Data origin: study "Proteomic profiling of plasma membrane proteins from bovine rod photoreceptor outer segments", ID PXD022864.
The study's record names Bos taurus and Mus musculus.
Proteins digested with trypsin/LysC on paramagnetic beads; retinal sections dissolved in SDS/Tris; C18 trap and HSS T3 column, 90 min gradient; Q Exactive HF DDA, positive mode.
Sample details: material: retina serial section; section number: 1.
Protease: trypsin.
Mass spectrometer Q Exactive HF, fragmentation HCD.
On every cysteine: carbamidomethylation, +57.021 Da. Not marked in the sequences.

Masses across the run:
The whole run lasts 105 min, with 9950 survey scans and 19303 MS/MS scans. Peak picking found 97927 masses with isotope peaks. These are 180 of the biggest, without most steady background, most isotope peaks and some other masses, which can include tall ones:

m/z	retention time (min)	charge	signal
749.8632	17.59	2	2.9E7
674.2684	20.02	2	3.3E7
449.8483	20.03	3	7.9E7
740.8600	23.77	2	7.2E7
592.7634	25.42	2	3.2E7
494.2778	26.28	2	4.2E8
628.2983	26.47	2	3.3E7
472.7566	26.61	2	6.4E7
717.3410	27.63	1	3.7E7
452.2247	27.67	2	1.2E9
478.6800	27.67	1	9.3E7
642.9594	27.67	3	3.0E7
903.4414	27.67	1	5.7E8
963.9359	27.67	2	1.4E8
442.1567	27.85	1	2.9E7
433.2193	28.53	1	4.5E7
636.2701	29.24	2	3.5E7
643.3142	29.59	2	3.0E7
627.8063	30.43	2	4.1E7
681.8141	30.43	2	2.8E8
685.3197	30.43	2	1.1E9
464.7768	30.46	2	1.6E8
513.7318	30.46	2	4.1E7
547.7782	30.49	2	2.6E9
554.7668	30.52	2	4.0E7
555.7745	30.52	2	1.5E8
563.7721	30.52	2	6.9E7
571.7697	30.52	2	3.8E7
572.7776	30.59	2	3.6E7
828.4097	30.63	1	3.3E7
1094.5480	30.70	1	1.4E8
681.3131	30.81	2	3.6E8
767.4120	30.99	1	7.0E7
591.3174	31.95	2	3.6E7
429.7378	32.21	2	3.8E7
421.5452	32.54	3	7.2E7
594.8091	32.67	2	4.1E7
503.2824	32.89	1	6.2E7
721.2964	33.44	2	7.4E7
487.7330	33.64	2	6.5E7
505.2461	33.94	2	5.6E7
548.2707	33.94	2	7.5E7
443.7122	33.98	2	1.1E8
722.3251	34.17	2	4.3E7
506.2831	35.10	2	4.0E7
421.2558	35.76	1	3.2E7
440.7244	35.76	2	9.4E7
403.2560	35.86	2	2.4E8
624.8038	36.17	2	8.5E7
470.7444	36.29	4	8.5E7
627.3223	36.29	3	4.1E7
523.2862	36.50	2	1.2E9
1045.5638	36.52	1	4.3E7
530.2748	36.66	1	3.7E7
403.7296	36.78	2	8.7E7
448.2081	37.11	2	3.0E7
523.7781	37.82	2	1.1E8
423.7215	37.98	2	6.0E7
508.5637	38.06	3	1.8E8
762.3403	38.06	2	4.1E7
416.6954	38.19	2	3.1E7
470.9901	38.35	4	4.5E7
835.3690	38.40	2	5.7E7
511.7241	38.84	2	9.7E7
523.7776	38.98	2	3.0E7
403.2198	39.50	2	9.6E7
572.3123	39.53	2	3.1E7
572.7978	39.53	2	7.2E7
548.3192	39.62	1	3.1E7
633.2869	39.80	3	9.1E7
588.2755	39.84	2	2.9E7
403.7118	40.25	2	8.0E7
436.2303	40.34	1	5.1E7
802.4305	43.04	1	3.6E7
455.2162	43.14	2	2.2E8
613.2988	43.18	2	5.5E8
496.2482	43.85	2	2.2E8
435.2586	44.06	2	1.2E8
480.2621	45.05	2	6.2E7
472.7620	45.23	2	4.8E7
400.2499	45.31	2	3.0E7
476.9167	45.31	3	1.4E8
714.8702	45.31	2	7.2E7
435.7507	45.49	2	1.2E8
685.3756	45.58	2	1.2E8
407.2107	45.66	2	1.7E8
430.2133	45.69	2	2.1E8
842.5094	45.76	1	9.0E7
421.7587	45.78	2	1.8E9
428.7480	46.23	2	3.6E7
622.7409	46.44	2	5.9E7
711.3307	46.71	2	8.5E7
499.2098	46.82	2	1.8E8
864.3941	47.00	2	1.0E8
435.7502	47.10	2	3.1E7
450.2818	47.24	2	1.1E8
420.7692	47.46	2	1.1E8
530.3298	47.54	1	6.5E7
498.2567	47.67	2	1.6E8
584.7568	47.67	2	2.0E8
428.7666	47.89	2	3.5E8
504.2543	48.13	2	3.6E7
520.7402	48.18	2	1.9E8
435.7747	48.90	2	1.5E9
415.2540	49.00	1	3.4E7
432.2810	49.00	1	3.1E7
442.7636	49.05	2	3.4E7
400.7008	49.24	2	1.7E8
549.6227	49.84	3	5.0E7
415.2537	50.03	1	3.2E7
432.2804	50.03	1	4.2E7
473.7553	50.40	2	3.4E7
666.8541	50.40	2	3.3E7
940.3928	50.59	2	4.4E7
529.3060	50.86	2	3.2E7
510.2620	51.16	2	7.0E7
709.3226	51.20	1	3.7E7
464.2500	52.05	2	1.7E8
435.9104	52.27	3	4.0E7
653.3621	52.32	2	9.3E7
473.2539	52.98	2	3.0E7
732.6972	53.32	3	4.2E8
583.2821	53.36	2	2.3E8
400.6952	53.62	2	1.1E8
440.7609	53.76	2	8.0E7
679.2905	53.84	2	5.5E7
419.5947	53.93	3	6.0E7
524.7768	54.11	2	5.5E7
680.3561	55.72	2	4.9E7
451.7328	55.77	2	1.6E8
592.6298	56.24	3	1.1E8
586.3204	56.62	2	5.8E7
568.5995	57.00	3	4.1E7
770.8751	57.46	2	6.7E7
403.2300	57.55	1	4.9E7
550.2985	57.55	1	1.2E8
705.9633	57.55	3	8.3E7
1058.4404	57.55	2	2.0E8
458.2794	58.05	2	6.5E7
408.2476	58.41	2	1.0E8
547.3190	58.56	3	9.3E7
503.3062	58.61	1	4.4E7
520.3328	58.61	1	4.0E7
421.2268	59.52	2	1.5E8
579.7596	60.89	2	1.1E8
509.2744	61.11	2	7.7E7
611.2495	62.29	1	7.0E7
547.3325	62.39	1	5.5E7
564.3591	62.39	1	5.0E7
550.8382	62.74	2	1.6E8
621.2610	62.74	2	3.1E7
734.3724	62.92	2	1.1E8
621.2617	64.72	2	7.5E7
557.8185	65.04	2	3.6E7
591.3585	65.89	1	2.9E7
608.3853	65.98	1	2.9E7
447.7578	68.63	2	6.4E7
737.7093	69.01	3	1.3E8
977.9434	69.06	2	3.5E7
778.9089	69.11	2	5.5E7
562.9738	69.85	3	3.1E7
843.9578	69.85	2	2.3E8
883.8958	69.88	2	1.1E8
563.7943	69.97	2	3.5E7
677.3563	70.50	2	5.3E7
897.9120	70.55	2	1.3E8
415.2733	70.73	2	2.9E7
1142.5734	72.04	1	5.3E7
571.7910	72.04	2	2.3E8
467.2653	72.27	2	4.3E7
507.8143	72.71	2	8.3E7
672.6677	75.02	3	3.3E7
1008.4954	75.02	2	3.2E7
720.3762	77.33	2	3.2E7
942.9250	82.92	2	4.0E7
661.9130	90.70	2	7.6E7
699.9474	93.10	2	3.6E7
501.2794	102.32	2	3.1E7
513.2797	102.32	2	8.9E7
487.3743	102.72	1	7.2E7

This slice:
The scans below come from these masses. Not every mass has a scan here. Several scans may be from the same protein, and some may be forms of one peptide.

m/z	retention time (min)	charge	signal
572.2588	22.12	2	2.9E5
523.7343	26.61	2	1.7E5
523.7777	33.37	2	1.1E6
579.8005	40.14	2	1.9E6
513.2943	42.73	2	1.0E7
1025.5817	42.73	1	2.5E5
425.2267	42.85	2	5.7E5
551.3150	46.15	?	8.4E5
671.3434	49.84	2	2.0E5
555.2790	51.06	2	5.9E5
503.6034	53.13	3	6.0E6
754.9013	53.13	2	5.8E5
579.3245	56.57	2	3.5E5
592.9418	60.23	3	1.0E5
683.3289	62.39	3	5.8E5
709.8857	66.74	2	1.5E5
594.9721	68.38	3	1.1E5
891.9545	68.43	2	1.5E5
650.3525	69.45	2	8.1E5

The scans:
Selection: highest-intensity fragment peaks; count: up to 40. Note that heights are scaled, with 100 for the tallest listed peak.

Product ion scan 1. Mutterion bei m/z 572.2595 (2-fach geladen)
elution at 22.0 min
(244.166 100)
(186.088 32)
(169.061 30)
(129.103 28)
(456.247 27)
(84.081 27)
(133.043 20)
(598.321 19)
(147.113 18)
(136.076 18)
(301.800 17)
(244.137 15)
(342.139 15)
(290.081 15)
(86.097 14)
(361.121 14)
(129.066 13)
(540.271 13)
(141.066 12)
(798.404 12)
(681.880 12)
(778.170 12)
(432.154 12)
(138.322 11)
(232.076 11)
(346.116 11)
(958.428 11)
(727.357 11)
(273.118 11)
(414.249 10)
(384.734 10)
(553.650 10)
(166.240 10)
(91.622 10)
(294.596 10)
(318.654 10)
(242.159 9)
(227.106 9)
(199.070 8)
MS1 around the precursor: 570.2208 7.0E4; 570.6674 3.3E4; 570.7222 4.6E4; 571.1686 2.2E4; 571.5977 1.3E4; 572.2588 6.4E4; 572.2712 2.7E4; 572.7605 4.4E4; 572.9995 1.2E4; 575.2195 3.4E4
Proposed sequence: GQCAEAAPDPK 0.99
Source protein: Integrin beta-8 (Itgb8, Q0VBD0)
Explained peaks:
* 147.11 = y1
* 244.17 = y2
* 456.25 = y4
* 598.32 = y6
* 727.36 = y7
* 798.40 = y8
* 958.43 = y9
* 186.09 = b2
* 346.12 = b3
* 129.10 = y1-H2O
* 169.06 = b2-NH3
* 232.08 = CA internal
* 361.12 = CAE internal
* 432.15 = CAEA internal
* 84.08 = K-NH3 immonium
* 133.04 = C(cam) immonium

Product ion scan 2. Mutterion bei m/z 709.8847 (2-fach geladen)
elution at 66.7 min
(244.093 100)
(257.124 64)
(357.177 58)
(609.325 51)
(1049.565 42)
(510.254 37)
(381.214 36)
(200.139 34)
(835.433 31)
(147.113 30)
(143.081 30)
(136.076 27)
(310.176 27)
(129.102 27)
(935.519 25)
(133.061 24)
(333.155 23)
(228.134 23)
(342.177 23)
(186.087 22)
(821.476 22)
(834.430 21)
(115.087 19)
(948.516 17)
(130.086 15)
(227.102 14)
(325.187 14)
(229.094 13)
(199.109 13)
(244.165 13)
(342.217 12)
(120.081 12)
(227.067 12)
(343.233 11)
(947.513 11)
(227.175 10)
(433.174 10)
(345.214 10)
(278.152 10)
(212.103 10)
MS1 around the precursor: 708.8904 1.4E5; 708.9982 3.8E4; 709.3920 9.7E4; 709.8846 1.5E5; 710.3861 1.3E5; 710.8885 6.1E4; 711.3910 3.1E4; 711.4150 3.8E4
Proposed sequence: AANLNNLVVEAYK 0.99
Source protein: Integrin beta-8 (Itgb8, Q0VBD0)
Explained peaks:
* 147.11 = y1
* 310.18 = y2
* 381.21 = y3
* 510.25 = y4
* 609.33 = y5
* 821.48 = y7
* 935.52 = y8
* 1049.57 = y9
* 143.08 = b2
* 257.12 = b3
* 129.10 = y1-H2O
* 130.09 = y1-NH3
* 115.09 = a2
* 186.09 = AN internal
* 200.14 = NL-CO internal
* 228.13 = NL internal
* 229.09 = NN internal
* 342.18 = NLN internal
* 136.08 = Y immonium
Probably co-isolated: DQLLLGPTYATPK, charge 2, m/z 708.89; its peaks: b2 244.09, y2 244.17, y3 345.21, b3 357.18, y8 834.43, y9 947.51

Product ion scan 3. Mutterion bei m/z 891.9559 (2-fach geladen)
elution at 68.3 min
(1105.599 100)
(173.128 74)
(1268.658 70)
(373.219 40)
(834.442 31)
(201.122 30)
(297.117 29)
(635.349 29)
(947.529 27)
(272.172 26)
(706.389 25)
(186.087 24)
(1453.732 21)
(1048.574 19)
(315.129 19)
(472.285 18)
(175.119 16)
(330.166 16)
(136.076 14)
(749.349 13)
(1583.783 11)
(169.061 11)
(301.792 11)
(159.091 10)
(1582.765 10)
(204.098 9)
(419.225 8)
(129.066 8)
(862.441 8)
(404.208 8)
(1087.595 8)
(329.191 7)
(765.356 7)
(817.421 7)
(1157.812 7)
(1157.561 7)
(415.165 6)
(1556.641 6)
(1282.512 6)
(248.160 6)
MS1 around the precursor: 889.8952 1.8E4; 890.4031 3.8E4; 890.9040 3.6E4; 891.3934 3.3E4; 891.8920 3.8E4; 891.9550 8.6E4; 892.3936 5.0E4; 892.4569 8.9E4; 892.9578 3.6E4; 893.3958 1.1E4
Proposed sequence: SIEGQYGTLQAYVTPR 0.99
Source protein: BBSome complex member BBS7 (Bbs7, Q8K2G4)
Explained peaks:
* 175.12 = y1
* 272.17 = y2
* 373.22 = y3
* 472.29 = y4
* 635.35 = y5
* 706.39 = y6
* 834.44 = y7
* 947.53 = y8
* 1048.57 = y9
* 1105.60 = y10
* 1268.66 = y11
* 1453.73 = y13
* 1582.77 = y14
* 201.12 = b2
* 330.17 = b3
* 817.42 = y7-NH3
* 1087.60 = y10-H2O
* 173.13 = a2
* 186.09 = GQ internal
* 297.12 = EGQ-H2O internal
* 315.13 = EGQ internal
* 136.08 = Y immonium

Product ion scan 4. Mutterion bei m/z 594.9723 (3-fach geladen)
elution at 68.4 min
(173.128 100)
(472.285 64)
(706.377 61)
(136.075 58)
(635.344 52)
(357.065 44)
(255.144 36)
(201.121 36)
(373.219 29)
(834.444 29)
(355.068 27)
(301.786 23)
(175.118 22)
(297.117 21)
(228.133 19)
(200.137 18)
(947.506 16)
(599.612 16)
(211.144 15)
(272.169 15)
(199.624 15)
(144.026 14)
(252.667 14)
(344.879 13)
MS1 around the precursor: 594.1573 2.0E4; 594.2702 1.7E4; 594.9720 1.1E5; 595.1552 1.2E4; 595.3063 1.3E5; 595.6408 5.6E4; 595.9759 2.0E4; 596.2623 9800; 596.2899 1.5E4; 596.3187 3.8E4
The same neutral mass as scan 3, at another charge and at about the same time. Recurring here: that scan's b2, y1, y2, y3, y4, y5, y6 and y7.
Proposed sequence: SIEGQYGTLQAYVTPR 0.99
Source protein: BBSome complex member BBS7 (Bbs7, Q8K2G4)
Explained peaks:
* 175.12 = y1
* 272.17 = y2
* 373.22 = y3
* 472.29 = y4
* 635.34 = y5
* 706.38 = y6
* 834.44 = y7
* 947.51 = y8
* 201.12 = b2
* 255.14 = y2-NH3
* 228.13 = y4-NH3^2
* 173.13 = a2
* 136.08 = Y immonium

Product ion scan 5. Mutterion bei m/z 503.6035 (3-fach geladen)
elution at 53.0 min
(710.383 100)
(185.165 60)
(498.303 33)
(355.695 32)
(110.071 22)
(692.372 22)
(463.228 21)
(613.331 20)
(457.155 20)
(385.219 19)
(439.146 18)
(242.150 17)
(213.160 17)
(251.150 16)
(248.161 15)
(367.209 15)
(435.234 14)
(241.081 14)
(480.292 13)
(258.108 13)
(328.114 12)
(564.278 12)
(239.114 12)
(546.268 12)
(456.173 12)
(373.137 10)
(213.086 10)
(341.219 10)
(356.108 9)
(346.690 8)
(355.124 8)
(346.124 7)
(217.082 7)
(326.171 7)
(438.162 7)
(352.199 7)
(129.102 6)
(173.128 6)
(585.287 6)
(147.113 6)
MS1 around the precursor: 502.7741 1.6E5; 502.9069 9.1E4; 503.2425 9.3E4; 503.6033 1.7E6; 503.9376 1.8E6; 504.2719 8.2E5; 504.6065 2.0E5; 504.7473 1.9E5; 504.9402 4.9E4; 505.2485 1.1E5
Proposed sequence: VLQEDTLPDLHTK 0.99
Source protein: Basigin (Bsg, P18572)
Explained peaks:
* 147.11 = y1
* 248.16 = y2
* 385.22 = y3
* 498.30 = y4
* 613.33 = y5
* 710.38 = y6
* 355.70 = y6^2
* 213.16 = b2
* 341.22 = b3
* 585.29 = b5
* 129.10 = y1-H2O
* 367.21 = y3-H2O
* 480.29 = y4-H2O
* 692.37 = y6-H2O
* 346.69 = y6-H2O^2
* 185.17 = a2
* 213.09 = PD internal
* 217.08 = DT internal
* 239.11 = HT internal
* 242.15 = LQ internal
* 251.15 = LH internal
* 258.11 = QE internal
* 326.17 = LPD internal
* 328.11 = EDT-H2O internal
* 346.12 = EDT internal
* 352.20 = LHT internal
* 355.12 = QED-H2O internal
* 373.14 = QED internal
* 463.23 = PDLH internal
* 564.28 = PDLHT internal
* 110.07 = H immonium

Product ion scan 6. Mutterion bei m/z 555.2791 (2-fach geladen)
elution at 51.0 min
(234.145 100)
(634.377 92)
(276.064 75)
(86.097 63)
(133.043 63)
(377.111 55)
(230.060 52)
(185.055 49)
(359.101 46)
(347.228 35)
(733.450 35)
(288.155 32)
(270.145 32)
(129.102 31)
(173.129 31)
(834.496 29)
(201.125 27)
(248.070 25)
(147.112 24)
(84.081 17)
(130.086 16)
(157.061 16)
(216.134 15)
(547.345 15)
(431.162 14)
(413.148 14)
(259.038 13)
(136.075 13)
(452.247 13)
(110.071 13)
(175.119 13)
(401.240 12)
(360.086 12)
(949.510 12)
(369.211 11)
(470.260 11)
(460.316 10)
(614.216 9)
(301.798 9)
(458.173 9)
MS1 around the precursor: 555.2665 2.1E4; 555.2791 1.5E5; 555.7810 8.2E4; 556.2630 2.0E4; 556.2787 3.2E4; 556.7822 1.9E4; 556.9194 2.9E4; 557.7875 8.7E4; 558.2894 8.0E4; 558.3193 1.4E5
Proposed sequence: CDTVSSLISK 0.99
Source protein: Integrin beta-8 (Itgb8, Q0VBD0)
Explained peaks:
* 147.11 = y1
* 234.15 = y2
* 347.23 = y3
* 460.32 = y4
* 547.35 = y5
* 634.38 = y6
* 733.45 = y7
* 834.50 = y8
* 949.51 = y9
* 276.06 = b2
* 377.11 = b3
* 129.10 = y1-H2O
* 130.09 = y1-NH3
* 216.13 = y2-H2O
* 359.10 = b3-H2O
* 458.17 = b4-H2O
* 133.04 = a1
* 248.07 = a2
* 173.13 = TV-CO internal
* 201.13 = TV internal
* 270.15 = TVS-H2O internal
* 288.16 = TVS internal
* 401.24 = SSLI internal
* 84.08 = K-NH3 immonium
* 86.10 = L/I immonium

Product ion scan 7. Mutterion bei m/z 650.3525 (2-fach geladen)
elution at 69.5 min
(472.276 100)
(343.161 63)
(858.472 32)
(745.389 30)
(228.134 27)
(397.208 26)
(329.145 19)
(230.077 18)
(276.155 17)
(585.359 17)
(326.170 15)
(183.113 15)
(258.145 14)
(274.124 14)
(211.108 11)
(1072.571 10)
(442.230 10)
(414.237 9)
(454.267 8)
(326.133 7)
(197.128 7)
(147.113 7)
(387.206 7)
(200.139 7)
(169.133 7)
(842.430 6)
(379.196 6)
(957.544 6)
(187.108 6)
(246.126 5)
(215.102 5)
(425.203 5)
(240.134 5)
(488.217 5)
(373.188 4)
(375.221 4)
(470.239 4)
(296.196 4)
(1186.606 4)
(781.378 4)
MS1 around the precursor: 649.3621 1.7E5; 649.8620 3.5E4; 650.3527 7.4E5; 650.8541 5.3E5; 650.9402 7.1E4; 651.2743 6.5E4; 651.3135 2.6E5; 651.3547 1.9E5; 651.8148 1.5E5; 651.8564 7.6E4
Proposed sequence: INDVICLPVEK 0.99
Source protein: BBSome complex member BBS7 (Bbs7, Q8K2G4)
Explained peaks:
* 147.11 = y1
* 276.16 = y2
* 375.22 = y3
* 472.28 = y4
* 585.36 = y5
* 745.39 = y6
* 858.47 = y7
* 957.54 = y8
* 1072.57 = y9
* 1186.61 = y10
* 228.13 = b2
* 343.16 = b3
* 442.23 = b4
* 258.15 = y2-H2O
* 454.27 = y4-H2O
* 211.11 = b2-NH3
* 326.13 = b3-NH3
* 425.20 = b4-NH3
* 200.14 = a2
* 414.24 = a4
* 169.13 = PV-CO internal
* 187.11 = DV-CO internal
* 197.13 = PV internal
* 215.10 = DV internal
* 230.08 = ND internal
* 246.13 = IC-CO internal
* 274.12 = IC internal
* 326.17 = PVE internal
* 329.15 = NDV internal
* 373.19 = VIC internal
* 387.21 = ICL internal
* 470.24 = CLPV internal
* 488.22 = DVIC internal

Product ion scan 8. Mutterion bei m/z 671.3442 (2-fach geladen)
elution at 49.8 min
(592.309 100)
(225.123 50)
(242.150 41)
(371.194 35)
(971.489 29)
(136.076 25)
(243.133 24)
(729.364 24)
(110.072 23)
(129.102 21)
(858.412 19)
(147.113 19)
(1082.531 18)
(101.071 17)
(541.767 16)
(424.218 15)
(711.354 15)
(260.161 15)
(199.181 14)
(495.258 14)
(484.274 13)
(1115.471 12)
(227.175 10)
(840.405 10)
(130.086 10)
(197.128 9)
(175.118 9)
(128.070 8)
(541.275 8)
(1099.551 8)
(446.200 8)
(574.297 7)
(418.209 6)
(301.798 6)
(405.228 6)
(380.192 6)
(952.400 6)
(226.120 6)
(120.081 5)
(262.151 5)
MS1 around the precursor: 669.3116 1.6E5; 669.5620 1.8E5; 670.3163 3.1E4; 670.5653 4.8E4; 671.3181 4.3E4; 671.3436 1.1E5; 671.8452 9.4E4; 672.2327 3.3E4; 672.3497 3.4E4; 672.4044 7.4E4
Proposed sequence: (+42.01)-SIQIEHPAGGYK 0.99
Source protein: Retinoid isomerohydrolase (Rpe65, Q91ZQ5)
Explained peaks:
* 147.11 = y1
* 424.22 = y4
* 495.26 = y5
* 592.31 = y6
* 729.36 = y7
* 858.41 = y8
* 971.49 = y9
* 1099.55 = y10
* 243.13 = b2
* 371.19 = b3
* 484.27 = b4
* 129.10 = y1-H2O
* 130.09 = y1-NH3
* 840.41 = y8-H2O
* 1082.53 = y10-NH3
* 541.28 = y10-H2O^2
* 541.77 = y10-NH3^2
* 225.12 = b2-H2O
* 226.12 = PAG internal
* 242.15 = IQ internal
* 380.19 = IEH internal
* 446.20 = PAGGY internal
* 101.07 = Q immonium
* 110.07 = H immonium
* 136.08 = Y immonium

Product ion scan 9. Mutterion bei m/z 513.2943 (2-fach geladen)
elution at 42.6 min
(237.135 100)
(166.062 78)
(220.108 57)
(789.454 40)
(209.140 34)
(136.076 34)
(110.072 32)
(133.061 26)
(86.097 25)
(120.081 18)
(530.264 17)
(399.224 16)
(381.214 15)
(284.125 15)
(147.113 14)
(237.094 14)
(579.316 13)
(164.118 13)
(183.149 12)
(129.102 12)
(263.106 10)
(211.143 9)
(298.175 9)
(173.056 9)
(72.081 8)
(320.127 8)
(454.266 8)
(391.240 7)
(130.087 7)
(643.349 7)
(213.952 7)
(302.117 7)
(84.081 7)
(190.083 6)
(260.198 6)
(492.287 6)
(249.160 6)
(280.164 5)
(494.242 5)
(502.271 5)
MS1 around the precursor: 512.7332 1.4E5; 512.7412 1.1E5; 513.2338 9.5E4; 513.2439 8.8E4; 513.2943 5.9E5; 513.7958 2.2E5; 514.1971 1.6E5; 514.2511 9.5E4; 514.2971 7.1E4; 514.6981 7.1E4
Proposed sequence: VHPISTMIK 0.99
Source protein: L-lactate dehydrogenase A chain (Ldha, P06151)
Explained peaks:
* 147.11 = y1
* 260.20 = y2
* 391.24 = y3
* 492.29 = y4
* 579.32 = y5
* 789.45 = y7
* 237.14 = b2
* 129.10 = y1-H2O
* 130.09 = y1-NH3
* 209.14 = a2
* 183.15 = PI-CO internal
* 211.14 = PI internal
* 280.16 = PIS-H2O internal
* 298.18 = PIS internal
* 302.12 = STM-H2O internal
* 320.13 = STM internal
* 399.22 = PIST internal
* 530.26 = PISTM internal
* 643.35 = PISTMI internal
* 72.08 = V immonium
* 84.08 = K-NH3 immonium
* 86.10 = L/I immonium
* 110.07 = H immonium

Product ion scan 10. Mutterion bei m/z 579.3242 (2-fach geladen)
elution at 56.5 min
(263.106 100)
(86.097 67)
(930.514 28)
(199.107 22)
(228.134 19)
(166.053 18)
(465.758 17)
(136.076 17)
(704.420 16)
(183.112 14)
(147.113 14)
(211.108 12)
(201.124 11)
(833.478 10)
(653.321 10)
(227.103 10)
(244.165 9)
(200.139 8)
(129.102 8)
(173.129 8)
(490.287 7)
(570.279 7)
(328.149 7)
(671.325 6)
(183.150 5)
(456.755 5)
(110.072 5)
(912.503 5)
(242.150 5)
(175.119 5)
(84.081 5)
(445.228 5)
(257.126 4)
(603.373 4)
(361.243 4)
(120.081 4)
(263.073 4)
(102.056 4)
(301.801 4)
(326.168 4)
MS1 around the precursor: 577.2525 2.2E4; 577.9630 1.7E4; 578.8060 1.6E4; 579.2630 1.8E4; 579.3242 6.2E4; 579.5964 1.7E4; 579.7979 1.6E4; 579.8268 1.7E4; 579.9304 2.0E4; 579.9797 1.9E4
Proposed sequence: INPETLETIK 0.99
Source protein: Retinoid isomerohydrolase (Rpe65, Q91ZQ5)
Explained peaks:
* 147.11 = y1
* 361.24 = y3
* 490.29 = y4
* 603.37 = y5
* 704.42 = y6
* 930.51 = y8
* 465.76 = y8^2
* 228.13 = b2
* 129.10 = y1-H2O
* 912.50 = y8-H2O
* 456.76 = y8-H2O^2
* 211.11 = b2-NH3
* 200.14 = a2
* 199.11 = PE-CO internal
* 227.10 = PE internal
* 328.15 = PET internal
* 445.23 = TLET internal
* 570.28 = PETLE internal
* 671.33 = PETLET internal
* 84.08 = K-NH3 immonium
* 86.10 = L/I immonium
* 102.06 = E immonium

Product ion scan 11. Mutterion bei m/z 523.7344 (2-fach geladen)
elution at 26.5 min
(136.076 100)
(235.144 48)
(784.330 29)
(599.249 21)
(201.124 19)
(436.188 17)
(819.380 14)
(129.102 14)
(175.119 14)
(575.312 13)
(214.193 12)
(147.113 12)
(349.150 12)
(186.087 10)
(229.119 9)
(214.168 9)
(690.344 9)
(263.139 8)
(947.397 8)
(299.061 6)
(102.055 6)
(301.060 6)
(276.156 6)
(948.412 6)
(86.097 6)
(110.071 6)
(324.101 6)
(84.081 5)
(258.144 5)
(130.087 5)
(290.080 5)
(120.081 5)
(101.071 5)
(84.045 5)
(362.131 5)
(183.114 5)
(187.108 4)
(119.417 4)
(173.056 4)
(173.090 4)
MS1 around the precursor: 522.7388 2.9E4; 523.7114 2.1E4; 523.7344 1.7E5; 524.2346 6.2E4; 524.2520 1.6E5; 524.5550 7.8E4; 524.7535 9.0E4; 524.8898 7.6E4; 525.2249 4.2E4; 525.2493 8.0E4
Proposed sequence: VYGQYCEK 0.99
Source protein: Integrin beta-8 (Itgb8, Q0VBD0)
Explained peaks:
* 147.11 = y1
* 276.16 = y2
* 436.19 = y3
* 599.25 = y4
* 784.33 = y6
* 947.40 = y7
* 263.14 = b2
* 129.10 = y1-H2O
* 130.09 = y1-NH3
* 258.14 = y2-H2O
* 235.14 = a2
* 186.09 = GQ internal
* 290.08 = CE internal
* 324.10 = YC internal
* 349.15 = YGQ internal
* 84.05 = E-H2O immonium
* 84.08 = K-NH3 immonium
* 101.07 = Q immonium
* 102.06 = E immonium
* 136.08 = Y immonium

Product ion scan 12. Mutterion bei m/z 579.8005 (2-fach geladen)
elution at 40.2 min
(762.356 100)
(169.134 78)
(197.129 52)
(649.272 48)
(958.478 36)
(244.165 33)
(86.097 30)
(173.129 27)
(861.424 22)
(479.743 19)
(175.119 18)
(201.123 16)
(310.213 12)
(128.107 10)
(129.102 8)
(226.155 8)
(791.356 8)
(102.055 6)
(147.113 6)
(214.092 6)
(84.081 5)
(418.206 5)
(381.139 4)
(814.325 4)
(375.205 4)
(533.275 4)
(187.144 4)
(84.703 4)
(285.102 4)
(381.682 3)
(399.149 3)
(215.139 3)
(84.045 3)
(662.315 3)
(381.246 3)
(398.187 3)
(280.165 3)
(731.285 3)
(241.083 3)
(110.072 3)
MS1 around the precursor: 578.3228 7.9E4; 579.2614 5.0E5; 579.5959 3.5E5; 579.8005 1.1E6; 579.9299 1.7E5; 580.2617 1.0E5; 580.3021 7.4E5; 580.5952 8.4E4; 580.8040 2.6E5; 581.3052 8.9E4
Proposed sequence: VTPVLACQDR 0.99
Source protein: BBSome complex member BBS7 (Bbs7, Q8K2G4)
Explained peaks:
* 175.12 = y1
* 418.21 = y3
* 649.27 = y5
* 762.36 = y6
* 381.68 = y6^2
* 861.42 = y7
* 958.48 = y8
* 479.74 = y8^2
* 201.12 = b2
* 280.17 = b3-H2O
* 173.13 = a2
* 169.13 = PV-CO internal
* 197.13 = PV internal
* 310.21 = PVL internal
* 84.05 = Q-NH3 immonium
* 86.10 = L/I immonium
Probably co-isolated: LM(+15.99)HM(+15.99)ADTIEEGTMPK, charge 3, m/z 579.26; its peaks: y1 147.11, y2 244.17, y3 375.21, b3 398.19, y5 533.28, y6 662.32, b6 731.29, y7 791.36

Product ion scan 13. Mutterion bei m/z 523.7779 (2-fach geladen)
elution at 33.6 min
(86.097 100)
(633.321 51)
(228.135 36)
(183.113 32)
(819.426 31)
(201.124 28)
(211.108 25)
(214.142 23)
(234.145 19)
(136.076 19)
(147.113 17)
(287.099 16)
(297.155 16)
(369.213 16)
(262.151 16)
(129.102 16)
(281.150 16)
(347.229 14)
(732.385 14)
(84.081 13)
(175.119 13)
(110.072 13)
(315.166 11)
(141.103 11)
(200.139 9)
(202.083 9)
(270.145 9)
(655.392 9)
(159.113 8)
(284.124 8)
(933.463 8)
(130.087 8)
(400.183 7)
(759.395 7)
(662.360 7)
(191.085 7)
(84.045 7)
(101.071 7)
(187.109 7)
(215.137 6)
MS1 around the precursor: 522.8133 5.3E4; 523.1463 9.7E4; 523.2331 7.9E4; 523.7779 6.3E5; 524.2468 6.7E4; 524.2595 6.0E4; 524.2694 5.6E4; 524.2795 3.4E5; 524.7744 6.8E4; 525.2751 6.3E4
Proposed sequence: LNSVGNDLSK 0.99
Source protein: Integrin beta-8 (Itgb8, Q0VBD0)
Explained peaks:
* 147.11 = y1
* 234.15 = y2
* 347.23 = y3
* 633.32 = y6
* 732.39 = y7
* 819.43 = y8
* 933.46 = y9
* 228.14 = b2
* 315.17 = b3
* 129.10 = y1-H2O
* 130.09 = y1-NH3
* 211.11 = b2-NH3
* 297.16 = b3-H2O
* 200.14 = a2
* 159.11 = SV-CO internal
* 183.11 = LS-H2O internal
* 187.11 = SV internal
* 201.12 = LS internal
* 202.08 = NS internal
* 287.10 = GND internal
* 400.18 = GNDL internal
* 84.08 = K-NH3 immonium
* 86.10 = L/I immonium

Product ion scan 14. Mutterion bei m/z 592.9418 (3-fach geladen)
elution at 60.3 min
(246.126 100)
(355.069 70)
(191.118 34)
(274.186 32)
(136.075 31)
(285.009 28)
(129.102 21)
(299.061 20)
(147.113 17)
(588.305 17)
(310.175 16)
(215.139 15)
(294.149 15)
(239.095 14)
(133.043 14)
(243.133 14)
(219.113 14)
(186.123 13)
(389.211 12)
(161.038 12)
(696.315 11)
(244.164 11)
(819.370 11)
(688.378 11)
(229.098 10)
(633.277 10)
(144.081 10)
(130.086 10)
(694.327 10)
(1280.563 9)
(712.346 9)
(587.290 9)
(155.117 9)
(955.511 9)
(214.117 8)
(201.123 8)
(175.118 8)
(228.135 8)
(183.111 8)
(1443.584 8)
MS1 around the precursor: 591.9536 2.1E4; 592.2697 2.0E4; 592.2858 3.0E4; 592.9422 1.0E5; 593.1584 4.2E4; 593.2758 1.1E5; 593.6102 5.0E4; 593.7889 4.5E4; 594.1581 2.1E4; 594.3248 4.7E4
Proposed sequence: CILEEADHLQEEYK 0.60; else anything else 0.40
Source protein: BBSome complex member BBS7 (Bbs7, Q8K2G4), if the peptide is right
Explained peaks:
* 147.11 = y1
* 310.18 = y2
* 696.32 = y5
* 129.10 = y1-H2O
* 130.09 = y1-NH3
* 133.04 = a1
* 246.13 = a2
* 136.08 = Y immonium

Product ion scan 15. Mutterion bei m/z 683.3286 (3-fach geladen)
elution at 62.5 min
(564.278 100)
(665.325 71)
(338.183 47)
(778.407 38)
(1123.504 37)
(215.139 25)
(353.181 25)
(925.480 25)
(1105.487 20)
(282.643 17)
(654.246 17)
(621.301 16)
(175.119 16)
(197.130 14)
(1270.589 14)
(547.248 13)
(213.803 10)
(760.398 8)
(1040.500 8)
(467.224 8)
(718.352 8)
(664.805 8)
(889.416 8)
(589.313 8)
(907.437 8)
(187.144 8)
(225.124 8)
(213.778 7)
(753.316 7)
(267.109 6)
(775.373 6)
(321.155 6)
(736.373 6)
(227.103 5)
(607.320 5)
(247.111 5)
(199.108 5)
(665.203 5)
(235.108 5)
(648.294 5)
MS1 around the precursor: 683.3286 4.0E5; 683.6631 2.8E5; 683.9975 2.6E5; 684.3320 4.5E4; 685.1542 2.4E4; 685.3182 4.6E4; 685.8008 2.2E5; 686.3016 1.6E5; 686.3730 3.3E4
Proposed sequence: ELQVHEGNTDFLTPEYR 0.99
Source protein: BBSome complex member BBS7 (Bbs7, Q8K2G4)
Explained peaks:
* 175.12 = y1
* 338.18 = y2
* 467.22 = y3
* 564.28 = y4
* 282.64 = y4^2
* 665.33 = y5
* 778.41 = y6
* 925.48 = y7
* 1040.50 = y8
* 607.32 = b5
* 907.44 = b8
* 1123.50 = b10
* 321.16 = y2-NH3
* 547.25 = y4-NH3
* 648.29 = y5-NH3
* 760.40 = y6-H2O
* 225.12 = b2-H2O
* 353.18 = b3-H2O
* 589.31 = b5-H2O
* 718.35 = b6-H2O
* 775.37 = b7-H2O
* 889.42 = b8-H2O
* 1105.49 = b10-H2O
* 215.14 = a2
* 199.11 = TP internal
* 227.10 = PE internal
* 267.11 = HE internal

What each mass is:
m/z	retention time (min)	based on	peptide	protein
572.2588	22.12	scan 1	GQCAEAAPDPK	Itgb8
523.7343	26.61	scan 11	VYGQYCEK	Itgb8
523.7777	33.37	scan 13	LNSVGNDLSK	Itgb8
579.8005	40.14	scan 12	VTPVLACQDR	Bbs7
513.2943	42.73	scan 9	VHPISTMIK	Ldha
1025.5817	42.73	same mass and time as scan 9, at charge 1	VHPISTMIK	Ldha
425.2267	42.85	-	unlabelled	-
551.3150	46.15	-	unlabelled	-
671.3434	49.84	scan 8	(+42.01)-SIQIEHPAGGYK	Rpe65
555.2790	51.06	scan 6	CDTVSSLISK	Itgb8
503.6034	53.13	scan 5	VLQEDTLPDLHTK	Bsg
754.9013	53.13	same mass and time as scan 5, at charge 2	VLQEDTLPDLHTK	Bsg
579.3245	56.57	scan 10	INPETLETIK	Rpe65
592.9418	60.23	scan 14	CILEEADHLQEEYK (uncertain)	Bbs7, if the peptide is right
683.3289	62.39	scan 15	ELQVHEGNTDFLTPEYR	Bbs7
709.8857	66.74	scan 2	AANLNNLVVEAYK	Itgb8
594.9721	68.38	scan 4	SIEGQYGTLQAYVTPR	Bbs7
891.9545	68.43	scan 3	SIEGQYGTLQAYVTPR	Bbs7
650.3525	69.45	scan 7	INDVICLPVEK	Bbs7

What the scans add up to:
- Scans 1, 2, 6, 11 and 13: 5 peptides of Integrin beta-8 (Itgb8, Q0VBD0). These scans cover residues 83-92, 166-175, 370-382, 479-489 and 540-547 of its 767 residues.
- Scans 3, 4, 7, 12 and 15: 4 peptides of BBSome complex member BBS7 (Bbs7, Q8K2G4). These scans cover residues 147-157, 161-170, 460-475 and 631-647 of its 715 residues. Scan 14 may belong here too.
- Scans 8 and 10: 2 peptides of Retinoid isomerohydrolase (Rpe65, Q91ZQ5). These scans cover residues 2-13 and 155-164 of its 533 residues.